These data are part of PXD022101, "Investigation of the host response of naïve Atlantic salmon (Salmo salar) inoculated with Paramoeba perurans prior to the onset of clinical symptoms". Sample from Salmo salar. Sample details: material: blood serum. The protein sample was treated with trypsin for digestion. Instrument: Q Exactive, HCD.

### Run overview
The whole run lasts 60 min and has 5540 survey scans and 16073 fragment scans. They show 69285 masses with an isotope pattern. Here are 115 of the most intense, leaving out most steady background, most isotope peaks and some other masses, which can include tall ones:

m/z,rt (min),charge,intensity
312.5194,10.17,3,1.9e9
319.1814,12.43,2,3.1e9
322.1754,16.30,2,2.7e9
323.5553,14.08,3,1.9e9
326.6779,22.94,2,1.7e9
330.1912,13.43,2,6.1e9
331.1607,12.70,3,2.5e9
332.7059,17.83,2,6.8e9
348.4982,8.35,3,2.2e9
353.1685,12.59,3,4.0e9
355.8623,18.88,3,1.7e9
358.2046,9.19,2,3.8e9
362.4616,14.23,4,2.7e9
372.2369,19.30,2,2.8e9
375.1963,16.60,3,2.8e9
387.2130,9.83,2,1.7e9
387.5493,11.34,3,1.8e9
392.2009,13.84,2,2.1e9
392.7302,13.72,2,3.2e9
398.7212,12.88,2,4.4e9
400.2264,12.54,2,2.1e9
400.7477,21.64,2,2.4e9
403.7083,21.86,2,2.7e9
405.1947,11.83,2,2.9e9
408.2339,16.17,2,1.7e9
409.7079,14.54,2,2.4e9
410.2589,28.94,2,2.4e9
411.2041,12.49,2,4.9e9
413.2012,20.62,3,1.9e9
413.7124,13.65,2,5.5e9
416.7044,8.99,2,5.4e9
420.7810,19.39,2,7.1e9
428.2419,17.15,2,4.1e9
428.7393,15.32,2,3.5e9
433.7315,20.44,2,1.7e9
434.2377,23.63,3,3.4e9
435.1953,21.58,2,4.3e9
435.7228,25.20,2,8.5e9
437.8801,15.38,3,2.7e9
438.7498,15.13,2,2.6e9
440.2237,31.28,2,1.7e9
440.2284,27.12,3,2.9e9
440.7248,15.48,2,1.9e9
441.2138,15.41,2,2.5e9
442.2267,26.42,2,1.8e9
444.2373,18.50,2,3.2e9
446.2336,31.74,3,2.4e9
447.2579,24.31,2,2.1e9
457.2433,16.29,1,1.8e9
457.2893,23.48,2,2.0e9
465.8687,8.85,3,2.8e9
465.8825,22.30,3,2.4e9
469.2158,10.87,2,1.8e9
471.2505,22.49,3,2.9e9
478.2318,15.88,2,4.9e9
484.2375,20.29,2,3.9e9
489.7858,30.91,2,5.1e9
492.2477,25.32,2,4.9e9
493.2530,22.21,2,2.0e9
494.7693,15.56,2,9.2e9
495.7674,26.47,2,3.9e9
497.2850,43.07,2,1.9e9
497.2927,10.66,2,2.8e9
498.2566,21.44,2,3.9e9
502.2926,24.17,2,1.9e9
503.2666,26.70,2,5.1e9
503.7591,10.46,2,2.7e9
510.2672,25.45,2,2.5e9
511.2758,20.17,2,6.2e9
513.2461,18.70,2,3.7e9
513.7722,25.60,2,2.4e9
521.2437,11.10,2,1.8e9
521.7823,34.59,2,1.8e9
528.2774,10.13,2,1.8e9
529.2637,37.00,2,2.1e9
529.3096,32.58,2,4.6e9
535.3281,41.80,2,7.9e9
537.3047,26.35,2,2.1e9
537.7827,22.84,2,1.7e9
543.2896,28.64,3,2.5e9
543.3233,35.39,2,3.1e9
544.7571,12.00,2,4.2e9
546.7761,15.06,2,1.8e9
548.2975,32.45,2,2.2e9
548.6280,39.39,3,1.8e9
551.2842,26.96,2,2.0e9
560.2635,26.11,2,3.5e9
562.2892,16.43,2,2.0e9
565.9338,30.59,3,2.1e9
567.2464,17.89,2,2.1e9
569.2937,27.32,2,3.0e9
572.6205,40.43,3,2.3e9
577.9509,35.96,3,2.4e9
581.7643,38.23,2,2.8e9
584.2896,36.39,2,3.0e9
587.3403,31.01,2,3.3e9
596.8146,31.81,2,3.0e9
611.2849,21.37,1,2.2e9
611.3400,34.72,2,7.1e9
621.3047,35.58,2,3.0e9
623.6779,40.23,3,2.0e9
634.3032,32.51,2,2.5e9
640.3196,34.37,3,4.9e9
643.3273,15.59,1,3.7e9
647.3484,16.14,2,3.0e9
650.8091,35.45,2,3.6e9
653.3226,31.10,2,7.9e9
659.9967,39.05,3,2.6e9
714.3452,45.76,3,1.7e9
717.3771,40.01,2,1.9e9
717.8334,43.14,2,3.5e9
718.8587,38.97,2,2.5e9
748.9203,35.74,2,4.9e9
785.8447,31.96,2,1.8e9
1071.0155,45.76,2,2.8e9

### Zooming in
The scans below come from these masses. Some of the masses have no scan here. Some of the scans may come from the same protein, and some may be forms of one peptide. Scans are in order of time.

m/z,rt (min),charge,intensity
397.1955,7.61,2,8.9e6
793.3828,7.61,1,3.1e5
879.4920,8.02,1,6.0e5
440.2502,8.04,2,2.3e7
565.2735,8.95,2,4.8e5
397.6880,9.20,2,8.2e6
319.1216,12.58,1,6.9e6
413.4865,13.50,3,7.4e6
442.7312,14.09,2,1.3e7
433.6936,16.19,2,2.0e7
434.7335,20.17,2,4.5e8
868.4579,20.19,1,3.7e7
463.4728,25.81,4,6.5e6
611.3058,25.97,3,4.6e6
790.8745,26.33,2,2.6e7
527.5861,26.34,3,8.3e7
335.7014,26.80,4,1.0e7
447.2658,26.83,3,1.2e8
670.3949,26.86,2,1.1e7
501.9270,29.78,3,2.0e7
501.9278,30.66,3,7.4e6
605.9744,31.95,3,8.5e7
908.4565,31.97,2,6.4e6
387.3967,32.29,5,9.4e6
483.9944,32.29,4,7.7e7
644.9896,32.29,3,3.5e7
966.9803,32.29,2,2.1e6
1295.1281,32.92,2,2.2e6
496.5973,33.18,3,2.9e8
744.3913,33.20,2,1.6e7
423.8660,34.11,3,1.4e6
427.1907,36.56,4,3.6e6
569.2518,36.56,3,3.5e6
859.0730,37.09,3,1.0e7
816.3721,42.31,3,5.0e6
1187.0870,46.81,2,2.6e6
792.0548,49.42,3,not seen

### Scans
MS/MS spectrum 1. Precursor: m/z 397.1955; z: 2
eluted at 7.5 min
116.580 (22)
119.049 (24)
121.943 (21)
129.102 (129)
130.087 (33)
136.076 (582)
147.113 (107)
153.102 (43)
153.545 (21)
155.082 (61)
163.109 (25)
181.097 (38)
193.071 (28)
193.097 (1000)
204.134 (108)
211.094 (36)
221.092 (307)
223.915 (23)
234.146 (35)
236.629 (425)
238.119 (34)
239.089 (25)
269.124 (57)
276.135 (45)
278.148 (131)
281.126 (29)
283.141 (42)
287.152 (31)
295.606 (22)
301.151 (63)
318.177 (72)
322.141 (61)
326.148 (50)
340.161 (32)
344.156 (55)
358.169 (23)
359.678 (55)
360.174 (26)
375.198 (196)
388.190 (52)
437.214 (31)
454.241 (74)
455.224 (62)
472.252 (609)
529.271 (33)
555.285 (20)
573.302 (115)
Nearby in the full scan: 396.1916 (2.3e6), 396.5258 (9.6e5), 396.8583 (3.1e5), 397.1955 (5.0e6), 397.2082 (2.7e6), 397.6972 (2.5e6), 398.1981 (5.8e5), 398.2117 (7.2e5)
Candidate sequences:
1. GYTPGNGK: 0.99
Source protein: Beta-2-glycoprotein 1 (LOC106585643, A0A1S3PIP9)
Marked peaks:
147.11  y1
204.13  y2
318.18  y3
375.20  y4
472.25  y5
236.63  y5²⁺
573.30  y6
287.15  y6²⁺
221.09  b2
322.14  b3
129.10  y1-H2O
130.09  y1-NH3
301.15  y3-NH3
358.17  y4-NH3
455.22  y5-NH3
555.29  y6-H2O
278.15  y6-H2O²⁺
359.68  y7-H2O²⁺
360.17  y7-NH3²⁺
193.10  a2
388.19  prec-H2O²⁺
155.08  int(PG)
269.12  int(PGN)
326.15  int(PGNG)
136.08  imm(Y)

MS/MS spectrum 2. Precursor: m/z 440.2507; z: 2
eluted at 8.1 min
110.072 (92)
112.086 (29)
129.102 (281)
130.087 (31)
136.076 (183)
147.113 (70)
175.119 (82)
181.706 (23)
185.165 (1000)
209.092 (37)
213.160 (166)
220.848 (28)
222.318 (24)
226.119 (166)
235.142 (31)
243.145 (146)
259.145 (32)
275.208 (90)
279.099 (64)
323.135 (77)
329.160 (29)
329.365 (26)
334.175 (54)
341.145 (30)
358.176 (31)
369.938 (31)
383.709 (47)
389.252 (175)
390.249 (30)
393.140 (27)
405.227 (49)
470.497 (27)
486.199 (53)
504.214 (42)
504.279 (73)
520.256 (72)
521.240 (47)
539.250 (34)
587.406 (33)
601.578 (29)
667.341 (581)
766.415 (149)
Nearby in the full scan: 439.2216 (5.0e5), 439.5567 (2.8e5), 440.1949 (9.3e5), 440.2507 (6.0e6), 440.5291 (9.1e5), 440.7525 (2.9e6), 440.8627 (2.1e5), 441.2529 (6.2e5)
Candidate sequences:
1. IVYDNKK: 0.99
Source protein: Beta-2-glycoprotein 1 (LOC106585643, A0A1S3PIP9)
Marked peaks:
147.11  y1
275.21  y2
389.25  y3
504.28  y4
667.34  y5
334.18  y5²⁺
766.42  y6
383.71  y6²⁺
213.16  b2
129.10  y1-H2O
130.09  y1-NH3
185.17  a2
243.15  int(NK)
279.10  int(YD)
358.18  int(DNK)
393.14  int(YDN)
521.24  int(YDNK)
136.08  imm(Y)

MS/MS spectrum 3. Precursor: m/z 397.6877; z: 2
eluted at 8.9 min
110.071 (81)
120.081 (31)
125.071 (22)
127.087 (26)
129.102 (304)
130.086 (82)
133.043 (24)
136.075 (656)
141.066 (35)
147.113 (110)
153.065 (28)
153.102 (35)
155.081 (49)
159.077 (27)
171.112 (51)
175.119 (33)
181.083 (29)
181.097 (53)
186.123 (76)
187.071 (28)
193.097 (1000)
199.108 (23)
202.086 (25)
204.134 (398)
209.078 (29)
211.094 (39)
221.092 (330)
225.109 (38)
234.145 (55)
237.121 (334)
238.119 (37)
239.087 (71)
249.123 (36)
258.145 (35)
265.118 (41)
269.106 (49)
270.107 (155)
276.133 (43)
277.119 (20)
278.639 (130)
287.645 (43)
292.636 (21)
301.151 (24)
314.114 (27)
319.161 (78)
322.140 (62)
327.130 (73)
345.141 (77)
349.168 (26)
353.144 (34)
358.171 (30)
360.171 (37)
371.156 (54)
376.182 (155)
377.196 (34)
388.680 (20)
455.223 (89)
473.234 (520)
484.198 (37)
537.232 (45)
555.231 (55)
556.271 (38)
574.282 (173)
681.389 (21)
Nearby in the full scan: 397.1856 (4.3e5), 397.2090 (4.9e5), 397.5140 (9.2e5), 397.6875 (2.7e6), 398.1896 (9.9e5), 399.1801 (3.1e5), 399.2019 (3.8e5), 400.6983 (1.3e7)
Relative to scan 1, the neutral mass is about 0.98 Da heavier. Recurring here: scan 1's b2, b3, y1 and y2. Shifted by that mass, divided by the ion's charge: scan 1's y3 to 319.16, y4 to 376.18, y5 to 473.23, y5²⁺ to 237.12, y6 to 574.28.
Candidate sequences:
1. GYTPGN[Deamidated]GK: 0.99
Source protein: Beta-2-glycoprotein 1 (LOC106585643, A0A1S3PIP9)
Marked peaks:
147.11  y1
204.13  y2
319.16  y3
376.18  y4
473.23  y5
237.12  y5²⁺
574.28  y6
287.65  y6²⁺
221.09  b2
322.14  b3
129.10  y1-H2O
130.09  y1-NH3
186.12  y2-H2O
301.15  y3-H2O
358.17  y4-H2O
556.27  y6-H2O
278.64  y6-H2O²⁺
360.17  y7-H2O²⁺
193.10  a2
388.68  prec-H2O²⁺
127.09  int(PG-CO)
155.08  int(PG)
171.11  int(TP-CO)
181.10  int(TP-H2O)
199.11  int(TP)
265.12  int(YT)
270.11  int(PGN[Deamidated])
327.13  int(PGN[Deamidated]G)
371.16  int(TPGN[Deamidated])
136.08  imm(Y)

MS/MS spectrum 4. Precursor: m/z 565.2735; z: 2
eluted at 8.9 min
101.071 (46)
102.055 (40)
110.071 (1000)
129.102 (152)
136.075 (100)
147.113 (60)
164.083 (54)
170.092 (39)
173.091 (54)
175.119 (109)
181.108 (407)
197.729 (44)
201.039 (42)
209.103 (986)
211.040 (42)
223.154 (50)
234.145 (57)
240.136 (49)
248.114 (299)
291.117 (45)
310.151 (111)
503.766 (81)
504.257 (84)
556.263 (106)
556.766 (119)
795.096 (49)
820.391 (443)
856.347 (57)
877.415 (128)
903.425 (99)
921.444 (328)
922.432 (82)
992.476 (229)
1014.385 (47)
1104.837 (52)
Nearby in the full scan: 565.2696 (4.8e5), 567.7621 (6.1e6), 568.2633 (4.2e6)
Candidate sequences:
1. HATPEQYQR: 0.95
Source protein: alpha-N-acetylgalactosaminide alpha-2,6-sialyltransferase (LOC106589898, A0ABM3E4X4)
Marked peaks:
175.12  y1
820.39  y6
921.44  y7
992.48  y8
209.10  b2
310.15  b3
903.43  y7-H2O
181.11  a2
556.26  prec-H2O²⁺
556.77  prec-NH3²⁺
173.09  int(AT)
101.07  imm(Q)
102.06  imm(E)
110.07  imm(H)
136.08  imm(Y)

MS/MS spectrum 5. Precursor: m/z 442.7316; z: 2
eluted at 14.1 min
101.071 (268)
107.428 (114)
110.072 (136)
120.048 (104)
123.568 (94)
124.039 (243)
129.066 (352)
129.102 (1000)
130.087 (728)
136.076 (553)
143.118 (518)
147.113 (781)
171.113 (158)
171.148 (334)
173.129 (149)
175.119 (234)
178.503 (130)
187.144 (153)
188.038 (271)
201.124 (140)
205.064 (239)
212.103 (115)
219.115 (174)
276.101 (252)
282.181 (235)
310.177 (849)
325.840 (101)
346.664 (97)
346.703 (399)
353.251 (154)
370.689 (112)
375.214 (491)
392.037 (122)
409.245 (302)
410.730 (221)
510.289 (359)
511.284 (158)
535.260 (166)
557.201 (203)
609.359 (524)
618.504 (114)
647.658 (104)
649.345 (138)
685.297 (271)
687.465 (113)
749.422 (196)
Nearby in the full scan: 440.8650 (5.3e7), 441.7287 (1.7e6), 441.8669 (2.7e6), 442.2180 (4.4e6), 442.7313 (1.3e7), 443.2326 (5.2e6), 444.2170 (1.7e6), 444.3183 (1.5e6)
Candidate sequences:
1. AGM[Oxidation]VTVYK: 0.99
Source protein: ferroxidase (cp, A0A1S3KL83)
Marked peaks:
147.11  y1
310.18  y2
409.25  y3
510.29  y4
609.36  y5
129.07  b2
276.10  b3
129.10  y1-H2O
130.09  y1-NH3
749.42  y7-CH4SO
212.10  b3-CH4SO
511.28  b6-CH4SO
101.07  a2
410.73  prec-CH4SO²⁺
136.08  imm(Y)

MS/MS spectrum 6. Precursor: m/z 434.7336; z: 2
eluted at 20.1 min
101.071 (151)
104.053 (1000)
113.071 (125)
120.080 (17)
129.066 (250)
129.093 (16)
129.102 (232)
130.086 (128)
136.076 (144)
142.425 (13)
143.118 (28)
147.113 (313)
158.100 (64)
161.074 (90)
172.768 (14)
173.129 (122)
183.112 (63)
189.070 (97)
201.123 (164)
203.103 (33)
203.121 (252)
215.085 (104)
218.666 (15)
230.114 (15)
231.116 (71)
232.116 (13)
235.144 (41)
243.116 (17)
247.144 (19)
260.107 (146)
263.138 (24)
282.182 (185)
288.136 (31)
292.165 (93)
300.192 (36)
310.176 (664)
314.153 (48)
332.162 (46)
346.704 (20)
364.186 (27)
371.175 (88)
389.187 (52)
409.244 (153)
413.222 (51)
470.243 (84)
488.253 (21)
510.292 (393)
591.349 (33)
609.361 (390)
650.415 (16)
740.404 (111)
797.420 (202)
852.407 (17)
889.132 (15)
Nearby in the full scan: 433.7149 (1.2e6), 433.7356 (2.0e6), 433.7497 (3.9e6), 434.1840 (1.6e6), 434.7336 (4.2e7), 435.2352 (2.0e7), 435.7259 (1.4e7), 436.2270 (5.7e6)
Compared with scan 5, the neutral mass is about 16.00 Da lighter. Recurring here: that scan's b2, y1, y2, y3, y4 and y5. Moved by the same mass: scan 5's b3 to 260.11.
Candidate sequences:
1. AGMVTVYK: 0.99
Source protein: ferroxidase (cp, A0A1S3KL83)
Marked peaks:
147.11  y1
310.18  y2
409.24  y3
510.29  y4
609.36  y5
740.40  y6
797.42  y7
129.07  b2
260.11  b3
129.10  y1-H2O
130.09  y1-NH3
292.17  y2-H2O
591.35  y5-H2O
101.07  a2
161.07  int(GM-CO)
173.13  int(VT-CO)
183.11  int(VT-H2O)
189.07  int(GM)
201.12  int(VT)
203.12  int(MV-CO)
231.12  int(MV)
235.14  int(VY-CO)
263.14  int(VY)
282.18  int(VTV-H2O)
288.14  int(GMV)
300.19  int(VTV)
314.15  int(MVT-H2O)
332.16  int(MVT)
364.19  int(TVY)
389.19  int(GMVT)
104.05  imm(M)
136.08  imm(Y)

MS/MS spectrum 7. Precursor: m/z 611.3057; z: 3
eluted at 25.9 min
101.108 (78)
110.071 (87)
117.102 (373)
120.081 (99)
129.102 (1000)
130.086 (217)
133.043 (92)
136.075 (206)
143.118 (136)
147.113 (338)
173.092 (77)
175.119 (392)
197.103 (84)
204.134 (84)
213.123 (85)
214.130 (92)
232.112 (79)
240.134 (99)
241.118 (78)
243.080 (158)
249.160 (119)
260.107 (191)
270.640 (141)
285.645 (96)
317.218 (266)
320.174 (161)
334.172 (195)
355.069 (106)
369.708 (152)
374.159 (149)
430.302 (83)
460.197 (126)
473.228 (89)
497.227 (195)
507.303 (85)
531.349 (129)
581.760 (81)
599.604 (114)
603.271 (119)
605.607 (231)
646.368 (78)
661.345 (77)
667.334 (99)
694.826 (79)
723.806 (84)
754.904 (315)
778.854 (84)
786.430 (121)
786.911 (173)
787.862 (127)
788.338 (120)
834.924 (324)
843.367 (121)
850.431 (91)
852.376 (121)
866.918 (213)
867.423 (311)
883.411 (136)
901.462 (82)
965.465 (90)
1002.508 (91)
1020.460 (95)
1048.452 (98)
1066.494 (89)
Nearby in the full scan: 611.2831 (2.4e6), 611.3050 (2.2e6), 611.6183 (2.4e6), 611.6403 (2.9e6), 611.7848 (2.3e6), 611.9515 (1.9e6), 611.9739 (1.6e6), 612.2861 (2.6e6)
Candidate sequences:
1. VC[Carbamidomethyl]GRPPVTDGM[Oxidation]DTLGLK: 0.99
Source protein: Beta-2-glycoprotein 1 (LOC106585643, A0A1S3PIP9)
Marked peaks:
147.11  y1
317.22  y3
430.30  y4
531.35  y5
646.37  y6
850.43  y8
965.47  y9
1066.49  y10
786.91  y15²⁺
866.92  y16²⁺
260.11  b2
473.23  b4
285.65  b5²⁺
667.33  b6
334.17  b6²⁺
129.10  y1-H2O
130.09  y1-NH3
786.43  y8-CH4SO
901.46  y9-CH4SO
1002.51  y10-CH4SO
754.90  y15-CH4SO²⁺
834.92  y16-CH4SO²⁺
232.11  a2
374.16  int(C[Carbamidomethyl]GR)
101.11  imm(K)
133.04  imm(C(cam))
867.42  y16²⁺ 13C

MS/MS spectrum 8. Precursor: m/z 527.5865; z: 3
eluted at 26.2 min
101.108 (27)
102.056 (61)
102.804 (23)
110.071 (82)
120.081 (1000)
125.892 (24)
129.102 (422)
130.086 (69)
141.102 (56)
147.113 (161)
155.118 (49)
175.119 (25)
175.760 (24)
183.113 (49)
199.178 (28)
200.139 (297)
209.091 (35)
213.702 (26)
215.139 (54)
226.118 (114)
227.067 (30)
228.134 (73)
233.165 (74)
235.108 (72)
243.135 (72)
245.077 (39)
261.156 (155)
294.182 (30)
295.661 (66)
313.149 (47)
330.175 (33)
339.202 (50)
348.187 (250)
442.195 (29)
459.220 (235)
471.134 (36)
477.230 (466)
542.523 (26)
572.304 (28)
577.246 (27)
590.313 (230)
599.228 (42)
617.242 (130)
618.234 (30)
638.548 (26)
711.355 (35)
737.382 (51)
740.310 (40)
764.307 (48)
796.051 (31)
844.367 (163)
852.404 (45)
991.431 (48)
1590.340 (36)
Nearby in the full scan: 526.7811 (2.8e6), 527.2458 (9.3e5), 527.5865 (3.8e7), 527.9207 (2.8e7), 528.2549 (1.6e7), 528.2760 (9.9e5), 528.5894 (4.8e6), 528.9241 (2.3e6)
Candidate sequences:
1. NIKEDEDFIESNK: 0.99
Source protein: ferroxidase (cp, A0A1S3KL83)
Marked peaks:
147.11  y1
261.16  y2
348.19  y3
477.23  y4
590.31  y5
295.66  y5²⁺
737.38  y6
852.40  y7
228.13  b2
844.37  b7
991.43  b8
129.10  y1-H2O
130.09  y1-NH3
330.18  y3-H2O
459.22  y4-H2O
572.30  y5-H2O
339.20  b3-NH3
200.14  a2
215.14  int(IE-CO)
227.07  int(ED-H2O)
243.14  int(IE)
245.08  int(ED)
101.11  imm(K)
102.06  imm(E)
120.08  imm(F)

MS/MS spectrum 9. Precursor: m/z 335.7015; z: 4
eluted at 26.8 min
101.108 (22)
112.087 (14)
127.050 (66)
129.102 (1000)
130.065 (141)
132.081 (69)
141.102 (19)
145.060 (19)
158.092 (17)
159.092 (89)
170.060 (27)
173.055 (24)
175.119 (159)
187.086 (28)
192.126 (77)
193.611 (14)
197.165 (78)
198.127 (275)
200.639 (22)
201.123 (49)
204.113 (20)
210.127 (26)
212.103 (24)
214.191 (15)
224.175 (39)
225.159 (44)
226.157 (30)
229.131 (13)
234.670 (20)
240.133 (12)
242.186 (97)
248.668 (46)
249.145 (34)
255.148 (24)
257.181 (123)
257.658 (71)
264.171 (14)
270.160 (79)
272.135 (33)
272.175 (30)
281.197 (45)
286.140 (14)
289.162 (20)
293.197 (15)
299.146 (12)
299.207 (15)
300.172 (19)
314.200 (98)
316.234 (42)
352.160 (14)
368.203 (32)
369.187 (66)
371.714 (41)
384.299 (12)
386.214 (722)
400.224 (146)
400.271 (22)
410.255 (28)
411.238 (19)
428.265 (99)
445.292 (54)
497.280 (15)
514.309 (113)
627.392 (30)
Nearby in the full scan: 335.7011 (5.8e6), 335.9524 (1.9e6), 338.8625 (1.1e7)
Candidate sequences:
1. KIWIGDLKPNR: 0.99
Source protein: Beta-2-glycoprotein 1 (LOC106585643, A0A1S3PIP9)
Marked peaks:
175.12  y1
289.16  y2
386.21  y3
193.61  y3²⁺
514.31  y4
257.66  y4²⁺
627.39  y5
314.20  y5²⁺
371.71  y6²⁺
400.22  y7²⁺
242.19  b2
428.27  b3
158.09  y1-NH3
272.14  y2-NH3
368.20  y3-H2O
369.19  y3-NH3
497.28  y4-NH3
249.15  y4-NH3²⁺
224.18  b2-H2O
225.16  b2-NH3
410.26  b3-H2O
411.24  b3-NH3
101.11  a1
214.19  a2
400.27  a3
145.06  int(GD-CO)
173.06  int(GD)
212.10  int(PN)
226.16  int(KP)
272.18  int(IW-CO)
286.14  int(IGD)
300.17  int(IW)
112.09  imm(R-NH3)
159.09  imm(W)

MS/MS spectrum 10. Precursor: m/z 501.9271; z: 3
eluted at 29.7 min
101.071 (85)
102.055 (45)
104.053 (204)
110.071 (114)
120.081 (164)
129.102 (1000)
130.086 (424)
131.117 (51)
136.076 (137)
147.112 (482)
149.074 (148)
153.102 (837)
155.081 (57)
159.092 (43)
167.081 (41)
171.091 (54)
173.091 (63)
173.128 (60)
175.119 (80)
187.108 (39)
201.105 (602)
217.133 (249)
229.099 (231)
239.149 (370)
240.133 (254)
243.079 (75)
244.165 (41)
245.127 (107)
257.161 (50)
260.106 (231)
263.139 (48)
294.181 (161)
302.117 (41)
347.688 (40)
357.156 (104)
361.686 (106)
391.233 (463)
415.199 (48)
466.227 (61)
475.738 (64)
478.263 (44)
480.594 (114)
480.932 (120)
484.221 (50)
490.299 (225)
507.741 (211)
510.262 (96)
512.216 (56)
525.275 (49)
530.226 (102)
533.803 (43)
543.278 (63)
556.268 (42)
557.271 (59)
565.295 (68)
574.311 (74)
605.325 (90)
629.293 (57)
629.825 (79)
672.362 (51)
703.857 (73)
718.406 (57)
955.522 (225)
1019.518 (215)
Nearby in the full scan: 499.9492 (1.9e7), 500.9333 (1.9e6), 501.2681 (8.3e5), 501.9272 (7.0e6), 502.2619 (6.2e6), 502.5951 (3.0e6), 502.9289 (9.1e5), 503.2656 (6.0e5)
Candidate sequences:
1. PMQKPGM[Oxidation]IDVPFK: 0.60
2. PMQKP[Oxidation]GMIDVPFK: 0.35
The peaks do not settle the modification site.
Source protein: Beta-2-glycoprotein 1 (LOC106585643, A0A1S3PIP9)
Marked peaks for the leading candidate:
147.11  y1
294.18  y2
391.23  y3
490.30  y4
605.33  y5
718.41  y6
1019.52  y9
510.26  y9²⁺
574.31  y10²⁺
703.86  y12²⁺
229.10  b2
357.16  b3
507.74  b9²⁺
557.27  b10²⁺
129.10  y1-H2O
130.09  y1-NH3
955.52  y9-CH4SO
478.26  y9-CH4SO²⁺
629.83  y11-NH3²⁺
201.11  a2
480.59  prec-CH4SO³⁺
155.08  int(PG)
217.13  int(PF-CO)
245.13  int(PF)
257.16  int(QK)
260.11  int(MQ)
302.12  int(PGM[Oxidation])
415.20  int(PGM[Oxidation]I)
530.23  int(PGM[Oxidation]ID)
629.29  int(PGM[Oxidation]IDV)
101.07  imm(Q)
104.05  imm(M)
120.08  imm(F)
480.93  prec-CH4SO³⁺ 13C

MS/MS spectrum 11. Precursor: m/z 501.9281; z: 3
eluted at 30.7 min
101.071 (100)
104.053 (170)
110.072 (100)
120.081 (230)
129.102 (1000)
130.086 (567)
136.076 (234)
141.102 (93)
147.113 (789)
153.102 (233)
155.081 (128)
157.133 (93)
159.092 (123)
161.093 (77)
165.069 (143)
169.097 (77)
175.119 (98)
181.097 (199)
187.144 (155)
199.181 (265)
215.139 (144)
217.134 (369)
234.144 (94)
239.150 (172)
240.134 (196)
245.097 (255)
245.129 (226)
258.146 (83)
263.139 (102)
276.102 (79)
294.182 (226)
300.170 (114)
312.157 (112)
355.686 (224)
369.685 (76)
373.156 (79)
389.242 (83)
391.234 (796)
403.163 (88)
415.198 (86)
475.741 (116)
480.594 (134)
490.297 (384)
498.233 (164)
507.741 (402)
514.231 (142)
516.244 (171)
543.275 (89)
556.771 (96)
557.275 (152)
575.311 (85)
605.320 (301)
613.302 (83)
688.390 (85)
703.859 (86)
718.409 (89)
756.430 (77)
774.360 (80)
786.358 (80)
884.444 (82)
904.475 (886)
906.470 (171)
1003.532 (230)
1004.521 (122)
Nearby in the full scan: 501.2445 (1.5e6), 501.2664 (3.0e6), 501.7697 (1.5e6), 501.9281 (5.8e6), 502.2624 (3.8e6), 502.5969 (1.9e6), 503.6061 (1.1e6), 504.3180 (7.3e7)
Candidate sequences:
1. PM[Oxidation]QKPGMIDVPFK: 0.95
Source protein: Beta-2-glycoprotein 1 (LOC106585643, A0A1S3PIP9)
Marked peaks:
147.11  y1
294.18  y2
391.23  y3
490.30  y4
605.32  y5
718.41  y6
906.47  y8
1003.53  y9
703.86  y12²⁺
245.10  b2
373.16  b3
786.36  b7
507.74  b9²⁺
557.28  b10²⁺
129.10  y1-H2O
130.09  y1-NH3
181.10  b2-CH4SO
480.59  prec-CH4SO³⁺
312.16  int(DVP)
514.23  int(PGMID)
613.30  int(PGMIDV)
101.07  imm(Q)
104.05  imm(M)
120.08  imm(F)

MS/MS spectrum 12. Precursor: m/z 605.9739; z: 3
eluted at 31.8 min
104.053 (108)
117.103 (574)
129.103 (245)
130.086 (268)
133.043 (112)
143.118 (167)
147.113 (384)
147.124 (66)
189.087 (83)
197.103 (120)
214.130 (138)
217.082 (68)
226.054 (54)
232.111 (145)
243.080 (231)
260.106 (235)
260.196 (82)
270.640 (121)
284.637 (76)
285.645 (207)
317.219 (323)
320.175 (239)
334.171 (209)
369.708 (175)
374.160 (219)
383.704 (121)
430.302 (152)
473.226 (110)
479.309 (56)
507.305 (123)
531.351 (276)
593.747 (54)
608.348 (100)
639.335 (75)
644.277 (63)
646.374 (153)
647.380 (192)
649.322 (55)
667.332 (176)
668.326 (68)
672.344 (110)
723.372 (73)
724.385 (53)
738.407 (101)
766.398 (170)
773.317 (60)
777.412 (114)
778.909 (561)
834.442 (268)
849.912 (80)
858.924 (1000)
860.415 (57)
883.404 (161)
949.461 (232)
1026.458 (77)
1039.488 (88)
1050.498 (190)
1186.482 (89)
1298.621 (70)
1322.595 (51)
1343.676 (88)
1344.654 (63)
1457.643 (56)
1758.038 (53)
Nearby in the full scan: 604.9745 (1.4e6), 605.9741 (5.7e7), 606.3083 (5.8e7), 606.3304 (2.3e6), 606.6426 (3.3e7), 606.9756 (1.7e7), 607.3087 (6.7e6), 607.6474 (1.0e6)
Relative to scan 7, the neutral mass is about 16.00 Da lighter. Shared peaks include that scan's b5²⁺, b6, b6²⁺, y1, y3, y4, y5 and y6. Moved by the same mass, divided by the ion's charge: scan 7's y8 to 834.44, y9 to 949.46, y10 to 1050.50, y15²⁺ to 778.91, y16²⁺ to 858.92.
Candidate sequences:
1. VC[Carbamidomethyl]GRPPVTDGMDTLGLK: 0.99
Source protein: Beta-2-glycoprotein 1 (LOC106585643, A0A1S3PIP9)
Marked peaks:
147.11  y1
260.20  y2
317.22  y3
430.30  y4
531.35  y5
646.37  y6
777.41  y7
834.44  y8
949.46  y9
1050.50  y10
1343.68  y13
672.34  y13²⁺
778.91  y15²⁺
858.92  y16²⁺
260.11  b2
473.23  b4
285.65  b5²⁺
667.33  b6
334.17  b6²⁺
766.40  b7
383.70  b7²⁺
1039.49  b10
129.10  y1-H2O
130.09  y1-NH3
849.91  y16-H2O²⁺
649.32  b6-H2O
232.11  a2
639.34  a6
738.41  a7
189.09  int(TD-CO)
214.13  int(GR)
217.08  int(TD)
374.16  int(C[Carbamidomethyl]GR)
104.05  imm(M)
133.04  imm(C(cam))

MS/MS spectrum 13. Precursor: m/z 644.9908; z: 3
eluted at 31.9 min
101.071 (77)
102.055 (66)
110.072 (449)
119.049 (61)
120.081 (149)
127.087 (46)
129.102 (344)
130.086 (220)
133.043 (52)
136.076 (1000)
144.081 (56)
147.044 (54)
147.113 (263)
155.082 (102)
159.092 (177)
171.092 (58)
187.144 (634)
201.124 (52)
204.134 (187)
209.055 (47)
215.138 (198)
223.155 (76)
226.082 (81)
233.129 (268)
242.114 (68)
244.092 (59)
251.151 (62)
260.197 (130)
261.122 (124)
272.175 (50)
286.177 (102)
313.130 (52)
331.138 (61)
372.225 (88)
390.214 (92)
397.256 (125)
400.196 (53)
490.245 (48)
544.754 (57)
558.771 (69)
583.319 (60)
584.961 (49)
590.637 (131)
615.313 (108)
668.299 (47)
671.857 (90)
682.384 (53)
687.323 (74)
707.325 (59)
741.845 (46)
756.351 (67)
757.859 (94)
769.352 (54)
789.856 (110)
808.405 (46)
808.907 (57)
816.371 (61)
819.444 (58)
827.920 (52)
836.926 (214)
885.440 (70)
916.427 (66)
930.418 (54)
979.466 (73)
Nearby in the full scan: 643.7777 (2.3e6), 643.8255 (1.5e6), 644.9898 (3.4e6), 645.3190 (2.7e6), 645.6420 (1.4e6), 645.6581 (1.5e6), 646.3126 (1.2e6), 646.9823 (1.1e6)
Candidate sequences:
1. YPGSWLLHC[Carbamidomethyl]HVADHIK: 0.99
Source protein: ferroxidase (cp, A0A1S3KL83)
Marked peaks:
147.11  y1
260.20  y2
397.26  y3
583.32  y5
682.38  y6
819.44  y7
979.47  y8
490.25  y8²⁺
558.77  y9²⁺
615.31  y10²⁺
671.86  y11²⁺
808.41  y13²⁺
836.93  y14²⁺
885.44  y15²⁺
590.64  y15³⁺
261.12  b2
129.10  y1-H2O
130.09  y1-NH3
827.92  y14-H2O²⁺
233.13  a2
127.09  int(PG-CO)
155.08  int(PG)
223.16  int(LH-CO)
242.11  int(PGS)
251.15  int(LH)
313.13  int(GSW-H2O)
331.14  int(GSW)
110.07  imm(H)
133.04  imm(C(cam))
136.08  imm(Y)
159.09  imm(W)
808.91  y13²⁺ 13C

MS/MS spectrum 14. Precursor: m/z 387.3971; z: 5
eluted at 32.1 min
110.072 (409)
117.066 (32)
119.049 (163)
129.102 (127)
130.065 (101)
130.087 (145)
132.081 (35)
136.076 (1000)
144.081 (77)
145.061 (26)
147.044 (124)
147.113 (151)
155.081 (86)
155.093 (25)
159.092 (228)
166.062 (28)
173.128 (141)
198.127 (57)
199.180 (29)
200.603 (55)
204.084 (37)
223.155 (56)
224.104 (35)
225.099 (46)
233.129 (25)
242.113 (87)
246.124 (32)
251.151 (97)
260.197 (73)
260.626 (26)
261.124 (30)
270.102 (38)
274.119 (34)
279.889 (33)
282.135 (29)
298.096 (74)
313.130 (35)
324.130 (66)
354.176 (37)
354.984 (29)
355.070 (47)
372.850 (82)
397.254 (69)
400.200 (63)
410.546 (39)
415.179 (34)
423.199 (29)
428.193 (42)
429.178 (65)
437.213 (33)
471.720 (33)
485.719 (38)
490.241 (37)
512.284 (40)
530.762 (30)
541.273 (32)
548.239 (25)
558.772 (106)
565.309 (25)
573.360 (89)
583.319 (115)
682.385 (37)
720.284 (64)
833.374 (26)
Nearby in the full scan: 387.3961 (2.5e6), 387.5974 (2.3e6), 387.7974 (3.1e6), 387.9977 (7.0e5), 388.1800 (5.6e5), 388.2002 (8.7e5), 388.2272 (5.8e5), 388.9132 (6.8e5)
Same neutral mass as scan 13, in a different charge state and at about the same time. The peaks in common include that scan's b2, y1, y2, y3, y5, y6, y8²⁺ and y9²⁺.
Candidate sequences:
1. YPGSWLLHC[Carbamidomethyl]HVADHIK: 0.99
Source protein: ferroxidase (cp, A0A1S3KL83)
Marked peaks:
147.11  y1
260.20  y2
397.25  y3
512.28  y4
583.32  y5
682.39  y6
490.24  y8²⁺
558.77  y9²⁺
372.85  y9³⁺
410.55  y10³⁺
261.12  b2
129.10  y1-H2O
130.09  y1-NH3
565.31  y5-H2O
233.13  a2
117.07  int(GS-CO)
145.06  int(GS)
155.08  int(PG)
223.16  int(LH-CO)
224.10  int(PGS-H2O)
242.11  int(PGS)
246.12  int(SW-CO)
251.15  int(LH)
270.10  int(HC[Carbamidomethyl]-CO)
274.12  int(SW)
298.10  int(HC[Carbamidomethyl])
324.13  int(ADH)
423.20  int(HVAD)
428.19  int(PGSW)
437.21  int(ADHI)
541.27  int(PGSWL)
548.24  int(LHC[Carbamidomethyl]H)
110.07  imm(H)
136.08  imm(Y)
159.09  imm(W)

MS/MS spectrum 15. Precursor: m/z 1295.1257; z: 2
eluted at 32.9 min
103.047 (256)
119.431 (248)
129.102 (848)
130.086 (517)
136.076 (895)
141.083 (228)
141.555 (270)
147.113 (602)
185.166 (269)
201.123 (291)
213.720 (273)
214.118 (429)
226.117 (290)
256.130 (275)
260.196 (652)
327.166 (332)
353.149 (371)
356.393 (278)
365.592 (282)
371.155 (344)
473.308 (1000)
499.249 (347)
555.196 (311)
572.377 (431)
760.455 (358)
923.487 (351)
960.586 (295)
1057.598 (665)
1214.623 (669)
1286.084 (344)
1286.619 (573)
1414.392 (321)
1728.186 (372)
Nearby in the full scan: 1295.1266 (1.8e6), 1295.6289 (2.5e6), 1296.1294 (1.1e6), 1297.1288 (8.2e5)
Candidate sequences:
1. TAGPTDKQETC[Carbamidomethyl]SVGAYYSTVNVIK: 0.90
Source protein: ferroxidase (cp, A0A1S3KL83)
Marked peaks:
147.11  y1
260.20  y2
473.31  y4
572.38  y5
760.46  y7
327.17  b4
129.10  y1-H2O
130.09  y1-NH3
1286.62  prec-NH3²⁺
201.12  int(TV)
214.12  int(VN)
226.12  int(AGP)
256.13  int(GPT)
371.16  int(GPTD)
136.08  imm(Y)

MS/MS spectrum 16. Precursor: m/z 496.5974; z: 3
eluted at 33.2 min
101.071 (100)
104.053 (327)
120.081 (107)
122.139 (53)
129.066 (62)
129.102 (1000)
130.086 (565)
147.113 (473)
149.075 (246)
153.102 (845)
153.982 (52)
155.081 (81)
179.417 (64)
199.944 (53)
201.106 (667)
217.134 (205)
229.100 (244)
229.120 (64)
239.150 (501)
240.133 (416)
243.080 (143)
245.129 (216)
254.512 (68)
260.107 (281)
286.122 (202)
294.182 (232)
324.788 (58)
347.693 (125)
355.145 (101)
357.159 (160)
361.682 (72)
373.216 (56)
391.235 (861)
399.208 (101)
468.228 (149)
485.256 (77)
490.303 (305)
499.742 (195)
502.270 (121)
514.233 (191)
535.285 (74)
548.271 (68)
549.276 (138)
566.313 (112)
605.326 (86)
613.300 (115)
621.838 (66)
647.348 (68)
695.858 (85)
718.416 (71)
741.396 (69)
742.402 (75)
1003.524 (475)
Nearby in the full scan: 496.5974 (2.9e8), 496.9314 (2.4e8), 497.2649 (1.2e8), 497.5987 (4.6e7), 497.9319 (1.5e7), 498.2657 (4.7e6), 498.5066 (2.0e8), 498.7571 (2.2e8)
Compared with scan 11, this peptide measures about 15.99 Da lighter. Recurring here: scan 11's y1, y2, y3, y4, y5, y6 and y9. Shifted by that mass, divided by the ion's charge: scan 11's b2 to 229.10, b3 to 357.16, b9²⁺ to 499.74, b10²⁺ to 549.28, y12²⁺ to 695.86.
Candidate sequences:
1. PMQKPGMIDVPFK: 0.99
Source protein: Beta-2-glycoprotein 1 (LOC106585643, A0A1S3PIP9)
Marked peaks:
147.11  y1
294.18  y2
391.24  y3
490.30  y4
605.33  y5
718.42  y6
1003.52  y9
502.27  y9²⁺
566.31  y10²⁺
695.86  y12²⁺
229.10  b2
357.16  b3
485.26  b4
499.74  b9²⁺
549.28  b10²⁺
129.10  y1-H2O
130.09  y1-NH3
621.84  y11-NH3²⁺
468.23  b4-NH3
201.11  a2
155.08  int(PG)
217.13  int(PF-CO)
229.12  int(ID)
245.13  int(PF)
260.11  int(MQ)
286.12  int(PGM)
399.21  int(PGMI)
514.23  int(PGMID)
613.30  int(PGMIDV)
101.07  imm(Q)
104.05  imm(M)
120.08  imm(F)

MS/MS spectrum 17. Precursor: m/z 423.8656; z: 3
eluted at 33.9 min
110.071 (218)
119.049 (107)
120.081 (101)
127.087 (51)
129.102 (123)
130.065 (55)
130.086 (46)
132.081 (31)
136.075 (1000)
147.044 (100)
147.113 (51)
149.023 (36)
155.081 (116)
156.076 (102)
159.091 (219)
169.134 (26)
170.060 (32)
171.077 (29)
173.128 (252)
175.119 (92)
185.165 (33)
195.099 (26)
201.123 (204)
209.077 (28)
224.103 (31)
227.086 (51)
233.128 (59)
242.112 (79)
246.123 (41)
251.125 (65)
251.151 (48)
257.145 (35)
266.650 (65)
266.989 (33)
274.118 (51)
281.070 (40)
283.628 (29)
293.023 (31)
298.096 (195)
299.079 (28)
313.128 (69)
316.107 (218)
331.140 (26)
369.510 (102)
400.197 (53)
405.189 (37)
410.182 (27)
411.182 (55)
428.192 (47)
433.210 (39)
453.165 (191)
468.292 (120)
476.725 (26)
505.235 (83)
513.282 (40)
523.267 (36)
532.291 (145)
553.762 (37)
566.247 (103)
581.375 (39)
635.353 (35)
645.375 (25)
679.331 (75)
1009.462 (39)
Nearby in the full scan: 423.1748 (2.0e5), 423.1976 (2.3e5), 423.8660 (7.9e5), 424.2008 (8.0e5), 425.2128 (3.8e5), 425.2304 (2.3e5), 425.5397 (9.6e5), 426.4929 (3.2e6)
Relative to scan 13, the neutral mass is about 663.38 Da lighter. Shifted by that mass, divided by the ion's charge: that scan's y9²⁺ to 227.09 (y3²⁺ here), y10²⁺ to 283.63 (y4²⁺ here), y13²⁺ to 476.73 (y7²⁺ here), y14²⁺ to 505.24 (y8²⁺ here), y15²⁺ to 553.76 (y9²⁺ here).
Candidate sequences:
1. YPGSWLLHC[Carbamidomethyl]H: 0.99
Source protein: ferroxidase (cp, A0A1S3KL83)
Marked peaks:
156.08  y1
316.11  y2
453.17  y3
227.09  y3²⁺
566.25  y4
283.63  y4²⁺
679.33  y5
433.21  y6²⁺
476.73  y7²⁺
1009.46  y8
505.24  y8²⁺
553.76  y9²⁺
369.51  y9³⁺
298.10  y2-H2O
233.13  a2
127.09  int(PG-CO)
155.08  int(PG)
224.10  int(PGS-H2O)
242.11  int(PGS)
246.12  int(SW-CO)
251.15  int(LH)
274.12  int(SW)
313.13  int(GSW-H2O)
331.14  int(GSW)
411.18  int(LHC[Carbamidomethyl])
428.19  int(PGSW)
110.07  imm(H)
136.08  imm(Y)
159.09  imm(W)

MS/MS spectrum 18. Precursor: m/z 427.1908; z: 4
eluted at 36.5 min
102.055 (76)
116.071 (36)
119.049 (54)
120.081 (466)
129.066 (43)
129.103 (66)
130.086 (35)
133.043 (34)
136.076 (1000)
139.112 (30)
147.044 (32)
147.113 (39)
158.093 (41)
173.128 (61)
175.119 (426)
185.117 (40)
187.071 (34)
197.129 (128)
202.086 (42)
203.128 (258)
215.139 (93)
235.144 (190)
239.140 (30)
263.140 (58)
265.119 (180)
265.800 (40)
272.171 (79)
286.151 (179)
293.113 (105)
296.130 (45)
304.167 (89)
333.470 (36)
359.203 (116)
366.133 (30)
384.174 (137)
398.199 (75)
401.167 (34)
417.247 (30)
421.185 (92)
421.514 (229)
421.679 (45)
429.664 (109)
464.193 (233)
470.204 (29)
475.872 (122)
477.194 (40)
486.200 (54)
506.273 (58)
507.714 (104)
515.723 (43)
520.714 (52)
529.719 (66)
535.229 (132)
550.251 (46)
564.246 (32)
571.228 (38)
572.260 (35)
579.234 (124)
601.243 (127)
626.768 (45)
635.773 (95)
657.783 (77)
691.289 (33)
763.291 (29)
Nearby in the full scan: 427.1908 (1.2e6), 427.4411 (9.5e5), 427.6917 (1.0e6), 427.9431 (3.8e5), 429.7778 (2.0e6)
Candidate sequences:
1. VYEIGEEVTLAC[Carbamidomethyl]ER with a calcium ion in place of two protons (+37.947 Da); the site is not settled: 0.90
Source protein: Beta-2-glycoprotein 1 (LOC106585643, A0A1S3PIP9)
Marked peaks:
175.12  y1
304.17  y2
464.19  y3
535.23  y4
601.24  y10²⁺
657.78  y11²⁺
263.14  b2
158.09  y1-NH3
286.15  y2-H2O
235.14  a2
102.06  imm(E)
133.04  imm(C(cam))
136.08  imm(Y)

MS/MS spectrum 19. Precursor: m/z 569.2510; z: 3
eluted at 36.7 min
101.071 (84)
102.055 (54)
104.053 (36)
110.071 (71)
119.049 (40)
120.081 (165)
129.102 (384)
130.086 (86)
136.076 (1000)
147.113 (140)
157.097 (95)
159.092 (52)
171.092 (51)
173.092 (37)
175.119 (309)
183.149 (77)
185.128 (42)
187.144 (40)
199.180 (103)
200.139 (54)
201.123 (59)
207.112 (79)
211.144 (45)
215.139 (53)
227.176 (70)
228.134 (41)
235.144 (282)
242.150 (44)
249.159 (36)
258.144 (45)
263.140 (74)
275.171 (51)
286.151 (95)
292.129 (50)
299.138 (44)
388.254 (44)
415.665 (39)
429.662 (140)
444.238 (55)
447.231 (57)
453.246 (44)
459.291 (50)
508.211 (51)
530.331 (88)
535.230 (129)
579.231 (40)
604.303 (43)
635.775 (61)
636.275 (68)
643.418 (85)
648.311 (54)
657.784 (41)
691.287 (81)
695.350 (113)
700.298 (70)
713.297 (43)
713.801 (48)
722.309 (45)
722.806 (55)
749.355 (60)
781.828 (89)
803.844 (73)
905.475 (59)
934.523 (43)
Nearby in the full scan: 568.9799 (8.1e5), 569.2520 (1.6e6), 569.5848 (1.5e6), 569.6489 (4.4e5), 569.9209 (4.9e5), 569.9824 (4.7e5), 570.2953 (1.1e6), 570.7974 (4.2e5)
Same neutral mass as scan 18, at another charge and at about the same time. A modification may sit on another residue here, which would move the fragments between the two sites. The peaks in common include that scan's b2, y1, y4 and y11²⁺.
Candidate sequences:
1. VYEIGEEVTLAC[Carbamidomethyl]ER with a calcium ion in place of two protons (+37.947 Da) (unlocalised): 0.90
Source protein: Beta-2-glycoprotein 1 (LOC106585643, A0A1S3PIP9)
Marked peaks:
175.12  y1
535.23  y4
648.31  y5
749.36  y6
508.21  y8²⁺
657.78  y11²⁺
722.31  y12²⁺
803.84  y13²⁺
263.14  b2
286.15  y2-H2O
713.30  y12-H2O²⁺
713.80  y12-NH3²⁺
235.14  a2
102.06  imm(E)
136.08  imm(Y)
722.81  y12²⁺ 13C

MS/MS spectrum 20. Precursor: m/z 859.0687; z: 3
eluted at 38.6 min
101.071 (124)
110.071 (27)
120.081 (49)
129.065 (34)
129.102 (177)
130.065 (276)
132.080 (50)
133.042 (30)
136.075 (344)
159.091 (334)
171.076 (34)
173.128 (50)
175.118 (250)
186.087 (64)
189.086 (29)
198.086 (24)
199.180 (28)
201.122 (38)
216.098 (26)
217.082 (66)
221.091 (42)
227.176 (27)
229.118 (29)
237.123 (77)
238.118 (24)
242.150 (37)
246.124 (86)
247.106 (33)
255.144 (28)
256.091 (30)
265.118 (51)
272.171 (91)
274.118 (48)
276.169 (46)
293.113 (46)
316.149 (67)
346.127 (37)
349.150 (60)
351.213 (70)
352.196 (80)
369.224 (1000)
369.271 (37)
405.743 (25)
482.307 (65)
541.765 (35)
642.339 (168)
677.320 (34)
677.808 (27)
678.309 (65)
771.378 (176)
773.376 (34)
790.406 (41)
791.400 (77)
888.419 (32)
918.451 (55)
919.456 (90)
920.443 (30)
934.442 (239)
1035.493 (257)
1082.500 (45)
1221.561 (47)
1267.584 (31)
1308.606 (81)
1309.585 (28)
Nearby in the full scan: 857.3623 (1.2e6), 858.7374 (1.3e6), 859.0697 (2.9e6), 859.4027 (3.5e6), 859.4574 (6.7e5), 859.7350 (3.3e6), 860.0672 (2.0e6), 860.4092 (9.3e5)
Candidate sequences:
1. KFTGDEIQYGQSWTYEC[Carbamidomethyl]LPPR: 0.99
Source protein: Beta-2-glycoprotein 1 (LOC106585643, A0A1S3PIP9) (or a close relative)
Marked peaks:
175.12  y1
272.17  y2
369.22  y3
482.31  y4
642.34  y5
771.38  y6
934.44  y7
1035.49  y8
1221.56  y9
1308.61  y10
276.17  b2
678.31  b6
791.40  b7
919.46  b8
1082.50  b9
541.77  b9²⁺
1267.58  b11
677.81  b12²⁺
255.14  y2-NH3
351.21  y3-H2O
352.20  y3-NH3
773.38  b7-H2O
186.09  int(GQ)
198.09  int(QS-H2O)
216.10  int(QS)
221.09  int(YG)
237.12  int(TY-CO)
242.15  int(IQ)
246.12  int(SW-CO)
247.11  int(TY-H2O)
265.12  int(TY)
274.12  int(SW)
293.11  int(YE)
349.15  int(QYG)
101.07  imm(Q)
120.08  imm(F)
133.04  imm(C(cam))
136.08  imm(Y)
159.09  imm(W)

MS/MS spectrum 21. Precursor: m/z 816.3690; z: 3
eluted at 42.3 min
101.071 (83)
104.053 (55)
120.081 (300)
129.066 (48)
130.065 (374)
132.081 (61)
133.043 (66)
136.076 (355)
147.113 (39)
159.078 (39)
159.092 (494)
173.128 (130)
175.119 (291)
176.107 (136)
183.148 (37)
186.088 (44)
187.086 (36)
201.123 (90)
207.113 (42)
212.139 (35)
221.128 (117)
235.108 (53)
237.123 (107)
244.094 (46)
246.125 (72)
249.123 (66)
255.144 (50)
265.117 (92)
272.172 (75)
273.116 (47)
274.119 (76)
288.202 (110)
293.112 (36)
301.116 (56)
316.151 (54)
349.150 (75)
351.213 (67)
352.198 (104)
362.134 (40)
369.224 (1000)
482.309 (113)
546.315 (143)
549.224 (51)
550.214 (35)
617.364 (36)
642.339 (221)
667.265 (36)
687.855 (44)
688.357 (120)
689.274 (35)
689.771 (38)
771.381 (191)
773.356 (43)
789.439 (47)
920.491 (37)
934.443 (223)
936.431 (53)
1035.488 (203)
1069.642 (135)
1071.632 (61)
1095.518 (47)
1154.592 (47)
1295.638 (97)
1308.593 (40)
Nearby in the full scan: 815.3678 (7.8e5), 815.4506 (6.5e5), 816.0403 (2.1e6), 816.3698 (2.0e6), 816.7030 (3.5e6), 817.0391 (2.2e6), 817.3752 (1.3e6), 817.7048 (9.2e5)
Against scan 20, the neutral mass is about 128.10 Da lighter. Shared peaks include scan 20's y2, y3, y4, y5, y6, y7, y8 and y10. Moved by the same mass: that scan's b6 to 550.21 (b5 here).
Candidate sequences:
1. FTGDEIQYGQSWTYEC[Carbamidomethyl]LPPR: 0.99
Source protein: Beta-2-glycoprotein 1 (LOC106585643, A0A1S3PIP9) (or a close relative)
Marked peaks:
175.12  y1
272.17  y2
369.22  y3
482.31  y4
642.34  y5
771.38  y6
934.44  y7
1035.49  y8
1308.59  y10
249.12  b2
550.21  b5
255.14  y2-NH3
351.21  y3-H2O
352.20  y3-NH3
221.13  a2
159.08  int(TG)
186.09  int(GQ)
237.12  int(TY-CO)
246.13  int(SW-CO)
265.12  int(TY)
274.12  int(SW)
293.11  int(YE)
349.15  int(QYG)
101.07  imm(Q)
120.08  imm(F)
133.04  imm(C(cam))
136.08  imm(Y)
159.09  imm(W)

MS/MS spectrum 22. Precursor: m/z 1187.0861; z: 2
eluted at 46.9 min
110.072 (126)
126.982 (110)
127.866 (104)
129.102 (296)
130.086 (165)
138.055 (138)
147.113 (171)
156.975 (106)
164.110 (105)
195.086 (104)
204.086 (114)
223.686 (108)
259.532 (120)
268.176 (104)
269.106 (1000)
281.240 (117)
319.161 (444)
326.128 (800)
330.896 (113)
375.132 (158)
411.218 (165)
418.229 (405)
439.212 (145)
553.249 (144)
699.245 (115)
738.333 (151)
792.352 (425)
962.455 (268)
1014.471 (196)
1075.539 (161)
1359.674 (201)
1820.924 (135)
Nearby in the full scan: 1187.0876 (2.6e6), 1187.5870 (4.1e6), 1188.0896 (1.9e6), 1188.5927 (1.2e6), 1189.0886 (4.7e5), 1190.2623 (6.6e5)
Candidate sequences:
1. MHGINGQLYGNLLGLNMEVGDK: 0.99
Source protein: ferroxidase (cp, A0A1S3KL83)
Marked peaks:
147.11  y1
319.16  y3
418.23  y4
792.35  y7
962.46  y9
1075.54  y10
1359.67  y13
1820.92  y17
269.11  b2
326.13  b3
439.21  b4
553.25  b5
738.33  b7
1014.47  b9
129.10  y1-H2O
130.09  y1-NH3
411.22  a4
195.09  int(HG)
375.13  int(NME)
110.07  imm(H)

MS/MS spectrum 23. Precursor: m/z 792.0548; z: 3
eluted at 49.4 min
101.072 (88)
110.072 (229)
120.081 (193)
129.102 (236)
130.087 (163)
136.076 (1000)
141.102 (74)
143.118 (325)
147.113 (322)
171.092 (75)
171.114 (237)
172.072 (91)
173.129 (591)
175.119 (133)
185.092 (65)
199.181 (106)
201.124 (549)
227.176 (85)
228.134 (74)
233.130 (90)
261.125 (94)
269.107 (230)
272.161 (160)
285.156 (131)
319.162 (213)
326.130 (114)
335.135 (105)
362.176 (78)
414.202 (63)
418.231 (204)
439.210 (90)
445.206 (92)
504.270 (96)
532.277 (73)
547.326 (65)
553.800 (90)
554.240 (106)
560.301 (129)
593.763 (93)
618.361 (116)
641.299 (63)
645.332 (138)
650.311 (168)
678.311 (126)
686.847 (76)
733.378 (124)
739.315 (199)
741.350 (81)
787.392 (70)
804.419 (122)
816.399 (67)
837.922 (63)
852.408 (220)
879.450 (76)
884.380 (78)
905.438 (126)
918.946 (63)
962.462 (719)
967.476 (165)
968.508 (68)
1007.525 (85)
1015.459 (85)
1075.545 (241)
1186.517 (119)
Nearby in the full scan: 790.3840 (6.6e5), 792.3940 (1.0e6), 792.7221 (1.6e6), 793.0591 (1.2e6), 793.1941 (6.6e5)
Relative to scan 22, this peptide measures about 0.98 Da heavier. Shared peaks include scan 22's b2, b3, b4, y1, y3, y4, y9 and y10. Moved by the same mass: that scan's b5 to 554.24, b7 to 739.32, b9 to 1015.46.
Candidate sequences:
1. MHGIN[Deamidated]GQLYGNLLGLNMEVGDK: 0.98
Source protein: ferroxidase (cp, A0A1S3KL83)
Marked peaks:
147.11  y1
319.16  y3
418.23  y4
678.31  y6
905.44  y8
962.46  y9
1075.55  y10
269.11  b2
326.13  b3
439.21  b4
554.24  b5
739.32  b7
852.41  b8
1015.46  b9
1186.52  b11
593.76  b11²⁺
650.31  b12²⁺
129.10  y1-H2O
130.09  y1-NH3
641.30  b12-H2O²⁺
143.12  int(GI-CO)
171.11  int(GI)
172.07  int(GN)
199.18  int(LL-CO)
227.18  int(LL)
228.13  int(NL)
285.16  int(GNL)
335.14  int(YGN)
101.07  imm(Q)
110.07  imm(H)
136.08  imm(Y)

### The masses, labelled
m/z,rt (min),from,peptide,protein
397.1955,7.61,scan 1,GYTPGNGK,Beta-2-glycoprotein 1 (A0A1S3PIP9)
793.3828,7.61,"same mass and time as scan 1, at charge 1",GYTPGNGK,Beta-2-glycoprotein 1 (A0A1S3PIP9)
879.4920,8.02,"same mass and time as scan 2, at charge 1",IVYDNKK,Beta-2-glycoprotein 1 (A0A1S3PIP9)
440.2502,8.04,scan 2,IVYDNKK,Beta-2-glycoprotein 1 (A0A1S3PIP9)
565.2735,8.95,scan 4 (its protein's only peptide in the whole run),HATPEQYQR,"alpha-N-acetylgalactosaminide alpha-2,6-sialyltransferase (A0ABM3E4X4) (rests on one peptide)"
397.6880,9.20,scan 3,GYTPGN[Deamidated]GK,Beta-2-glycoprotein 1 (A0A1S3PIP9)
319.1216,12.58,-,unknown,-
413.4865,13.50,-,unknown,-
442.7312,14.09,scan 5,AGM[Oxidation]VTVYK,ferroxidase (A0A1S3KL83)
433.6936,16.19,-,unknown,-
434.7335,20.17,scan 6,AGMVTVYK,ferroxidase (A0A1S3KL83)
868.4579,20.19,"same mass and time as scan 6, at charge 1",AGMVTVYK,ferroxidase (A0A1S3KL83)
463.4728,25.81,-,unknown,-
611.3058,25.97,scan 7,VC[Carbamidomethyl]GRPPVTDGM[Oxidation]DTLGLK,Beta-2-glycoprotein 1 (A0A1S3PIP9)
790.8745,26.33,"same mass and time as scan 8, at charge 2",NIKEDEDFIESNK,ferroxidase (A0A1S3KL83)
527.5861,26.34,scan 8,NIKEDEDFIESNK,ferroxidase (A0A1S3KL83)
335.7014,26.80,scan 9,KIWIGDLKPNR,Beta-2-glycoprotein 1 (A0A1S3PIP9)
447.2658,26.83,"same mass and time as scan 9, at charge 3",KIWIGDLKPNR,Beta-2-glycoprotein 1 (A0A1S3PIP9)
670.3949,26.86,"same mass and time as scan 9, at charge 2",KIWIGDLKPNR,Beta-2-glycoprotein 1 (A0A1S3PIP9)
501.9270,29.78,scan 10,PMQKPGM[Oxidation]IDVPFK (site uncertain),Beta-2-glycoprotein 1 (A0A1S3PIP9)
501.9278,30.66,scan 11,PM[Oxidation]QKPGMIDVPFK,Beta-2-glycoprotein 1 (A0A1S3PIP9)
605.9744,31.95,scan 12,VC[Carbamidomethyl]GRPPVTDGMDTLGLK,Beta-2-glycoprotein 1 (A0A1S3PIP9)
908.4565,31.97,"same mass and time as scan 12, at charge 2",VC[Carbamidomethyl]GRPPVTDGMDTLGLK,Beta-2-glycoprotein 1 (A0A1S3PIP9)
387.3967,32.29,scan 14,YPGSWLLHC[Carbamidomethyl]HVADHIK,ferroxidase (A0A1S3KL83)
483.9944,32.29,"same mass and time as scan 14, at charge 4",YPGSWLLHC[Carbamidomethyl]HVADHIK,ferroxidase (A0A1S3KL83)
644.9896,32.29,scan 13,YPGSWLLHC[Carbamidomethyl]HVADHIK,ferroxidase (A0A1S3KL83)
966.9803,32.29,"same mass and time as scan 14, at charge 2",YPGSWLLHC[Carbamidomethyl]HVADHIK,ferroxidase (A0A1S3KL83)
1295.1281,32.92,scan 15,TAGPTDKQETC[Carbamidomethyl]SVGAYYSTVNVIK,ferroxidase (A0A1S3KL83)
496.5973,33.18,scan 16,PMQKPGMIDVPFK,Beta-2-glycoprotein 1 (A0A1S3PIP9)
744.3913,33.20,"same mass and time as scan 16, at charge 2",PMQKPGMIDVPFK,Beta-2-glycoprotein 1 (A0A1S3PIP9)
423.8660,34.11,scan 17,YPGSWLLHC[Carbamidomethyl]H,ferroxidase (A0A1S3KL83)
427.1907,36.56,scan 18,VYEIGEEVTLAC[Carbamidomethyl]ER + a calcium ion in place of two protons (+37.947 Da) (site open),Beta-2-glycoprotein 1 (A0A1S3PIP9)
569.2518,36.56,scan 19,VYEIGEEVTLAC[Carbamidomethyl]ER with a calcium ion in place of two protons (+37.947 Da) (unlocalised),Beta-2-glycoprotein 1 (A0A1S3PIP9)
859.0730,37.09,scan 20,KFTGDEIQYGQSWTYEC[Carbamidomethyl]LPPR,Beta-2-glycoprotein 1 (A0A1S3PIP9) (or a close relative)
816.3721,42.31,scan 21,FTGDEIQYGQSWTYEC[Carbamidomethyl]LPPR,Beta-2-glycoprotein 1 (A0A1S3PIP9) (or a close relative)
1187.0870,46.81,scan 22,MHGINGQLYGNLLGLNMEVGDK,ferroxidase (A0A1S3KL83)
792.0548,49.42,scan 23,MHGIN[Deamidated]GQLYGNLLGLNMEVGDK,ferroxidase (A0A1S3KL83)

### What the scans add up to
- Scans 1, 2, 3, 7, 9, 10, 11, 12, 16, 18, 19, 20 and 21: 8 peptides of Beta-2-glycoprotein 1 (LOC106585643, A0A1S3PIP9). These scans cover residues 24-40, 42-63, 92-104, 154-180 and 281-291 of its 356 residues. 2 of the peptides could also come from a close relative.
- Scans 5, 6, 8, 13, 14, 15, 17, 22 and 23: 6 peptides of ferroxidase (cp, A0A1S3KL83). These scans cover residues 918-941, 1000-1034 and 1088-1111 of its 1122 residues.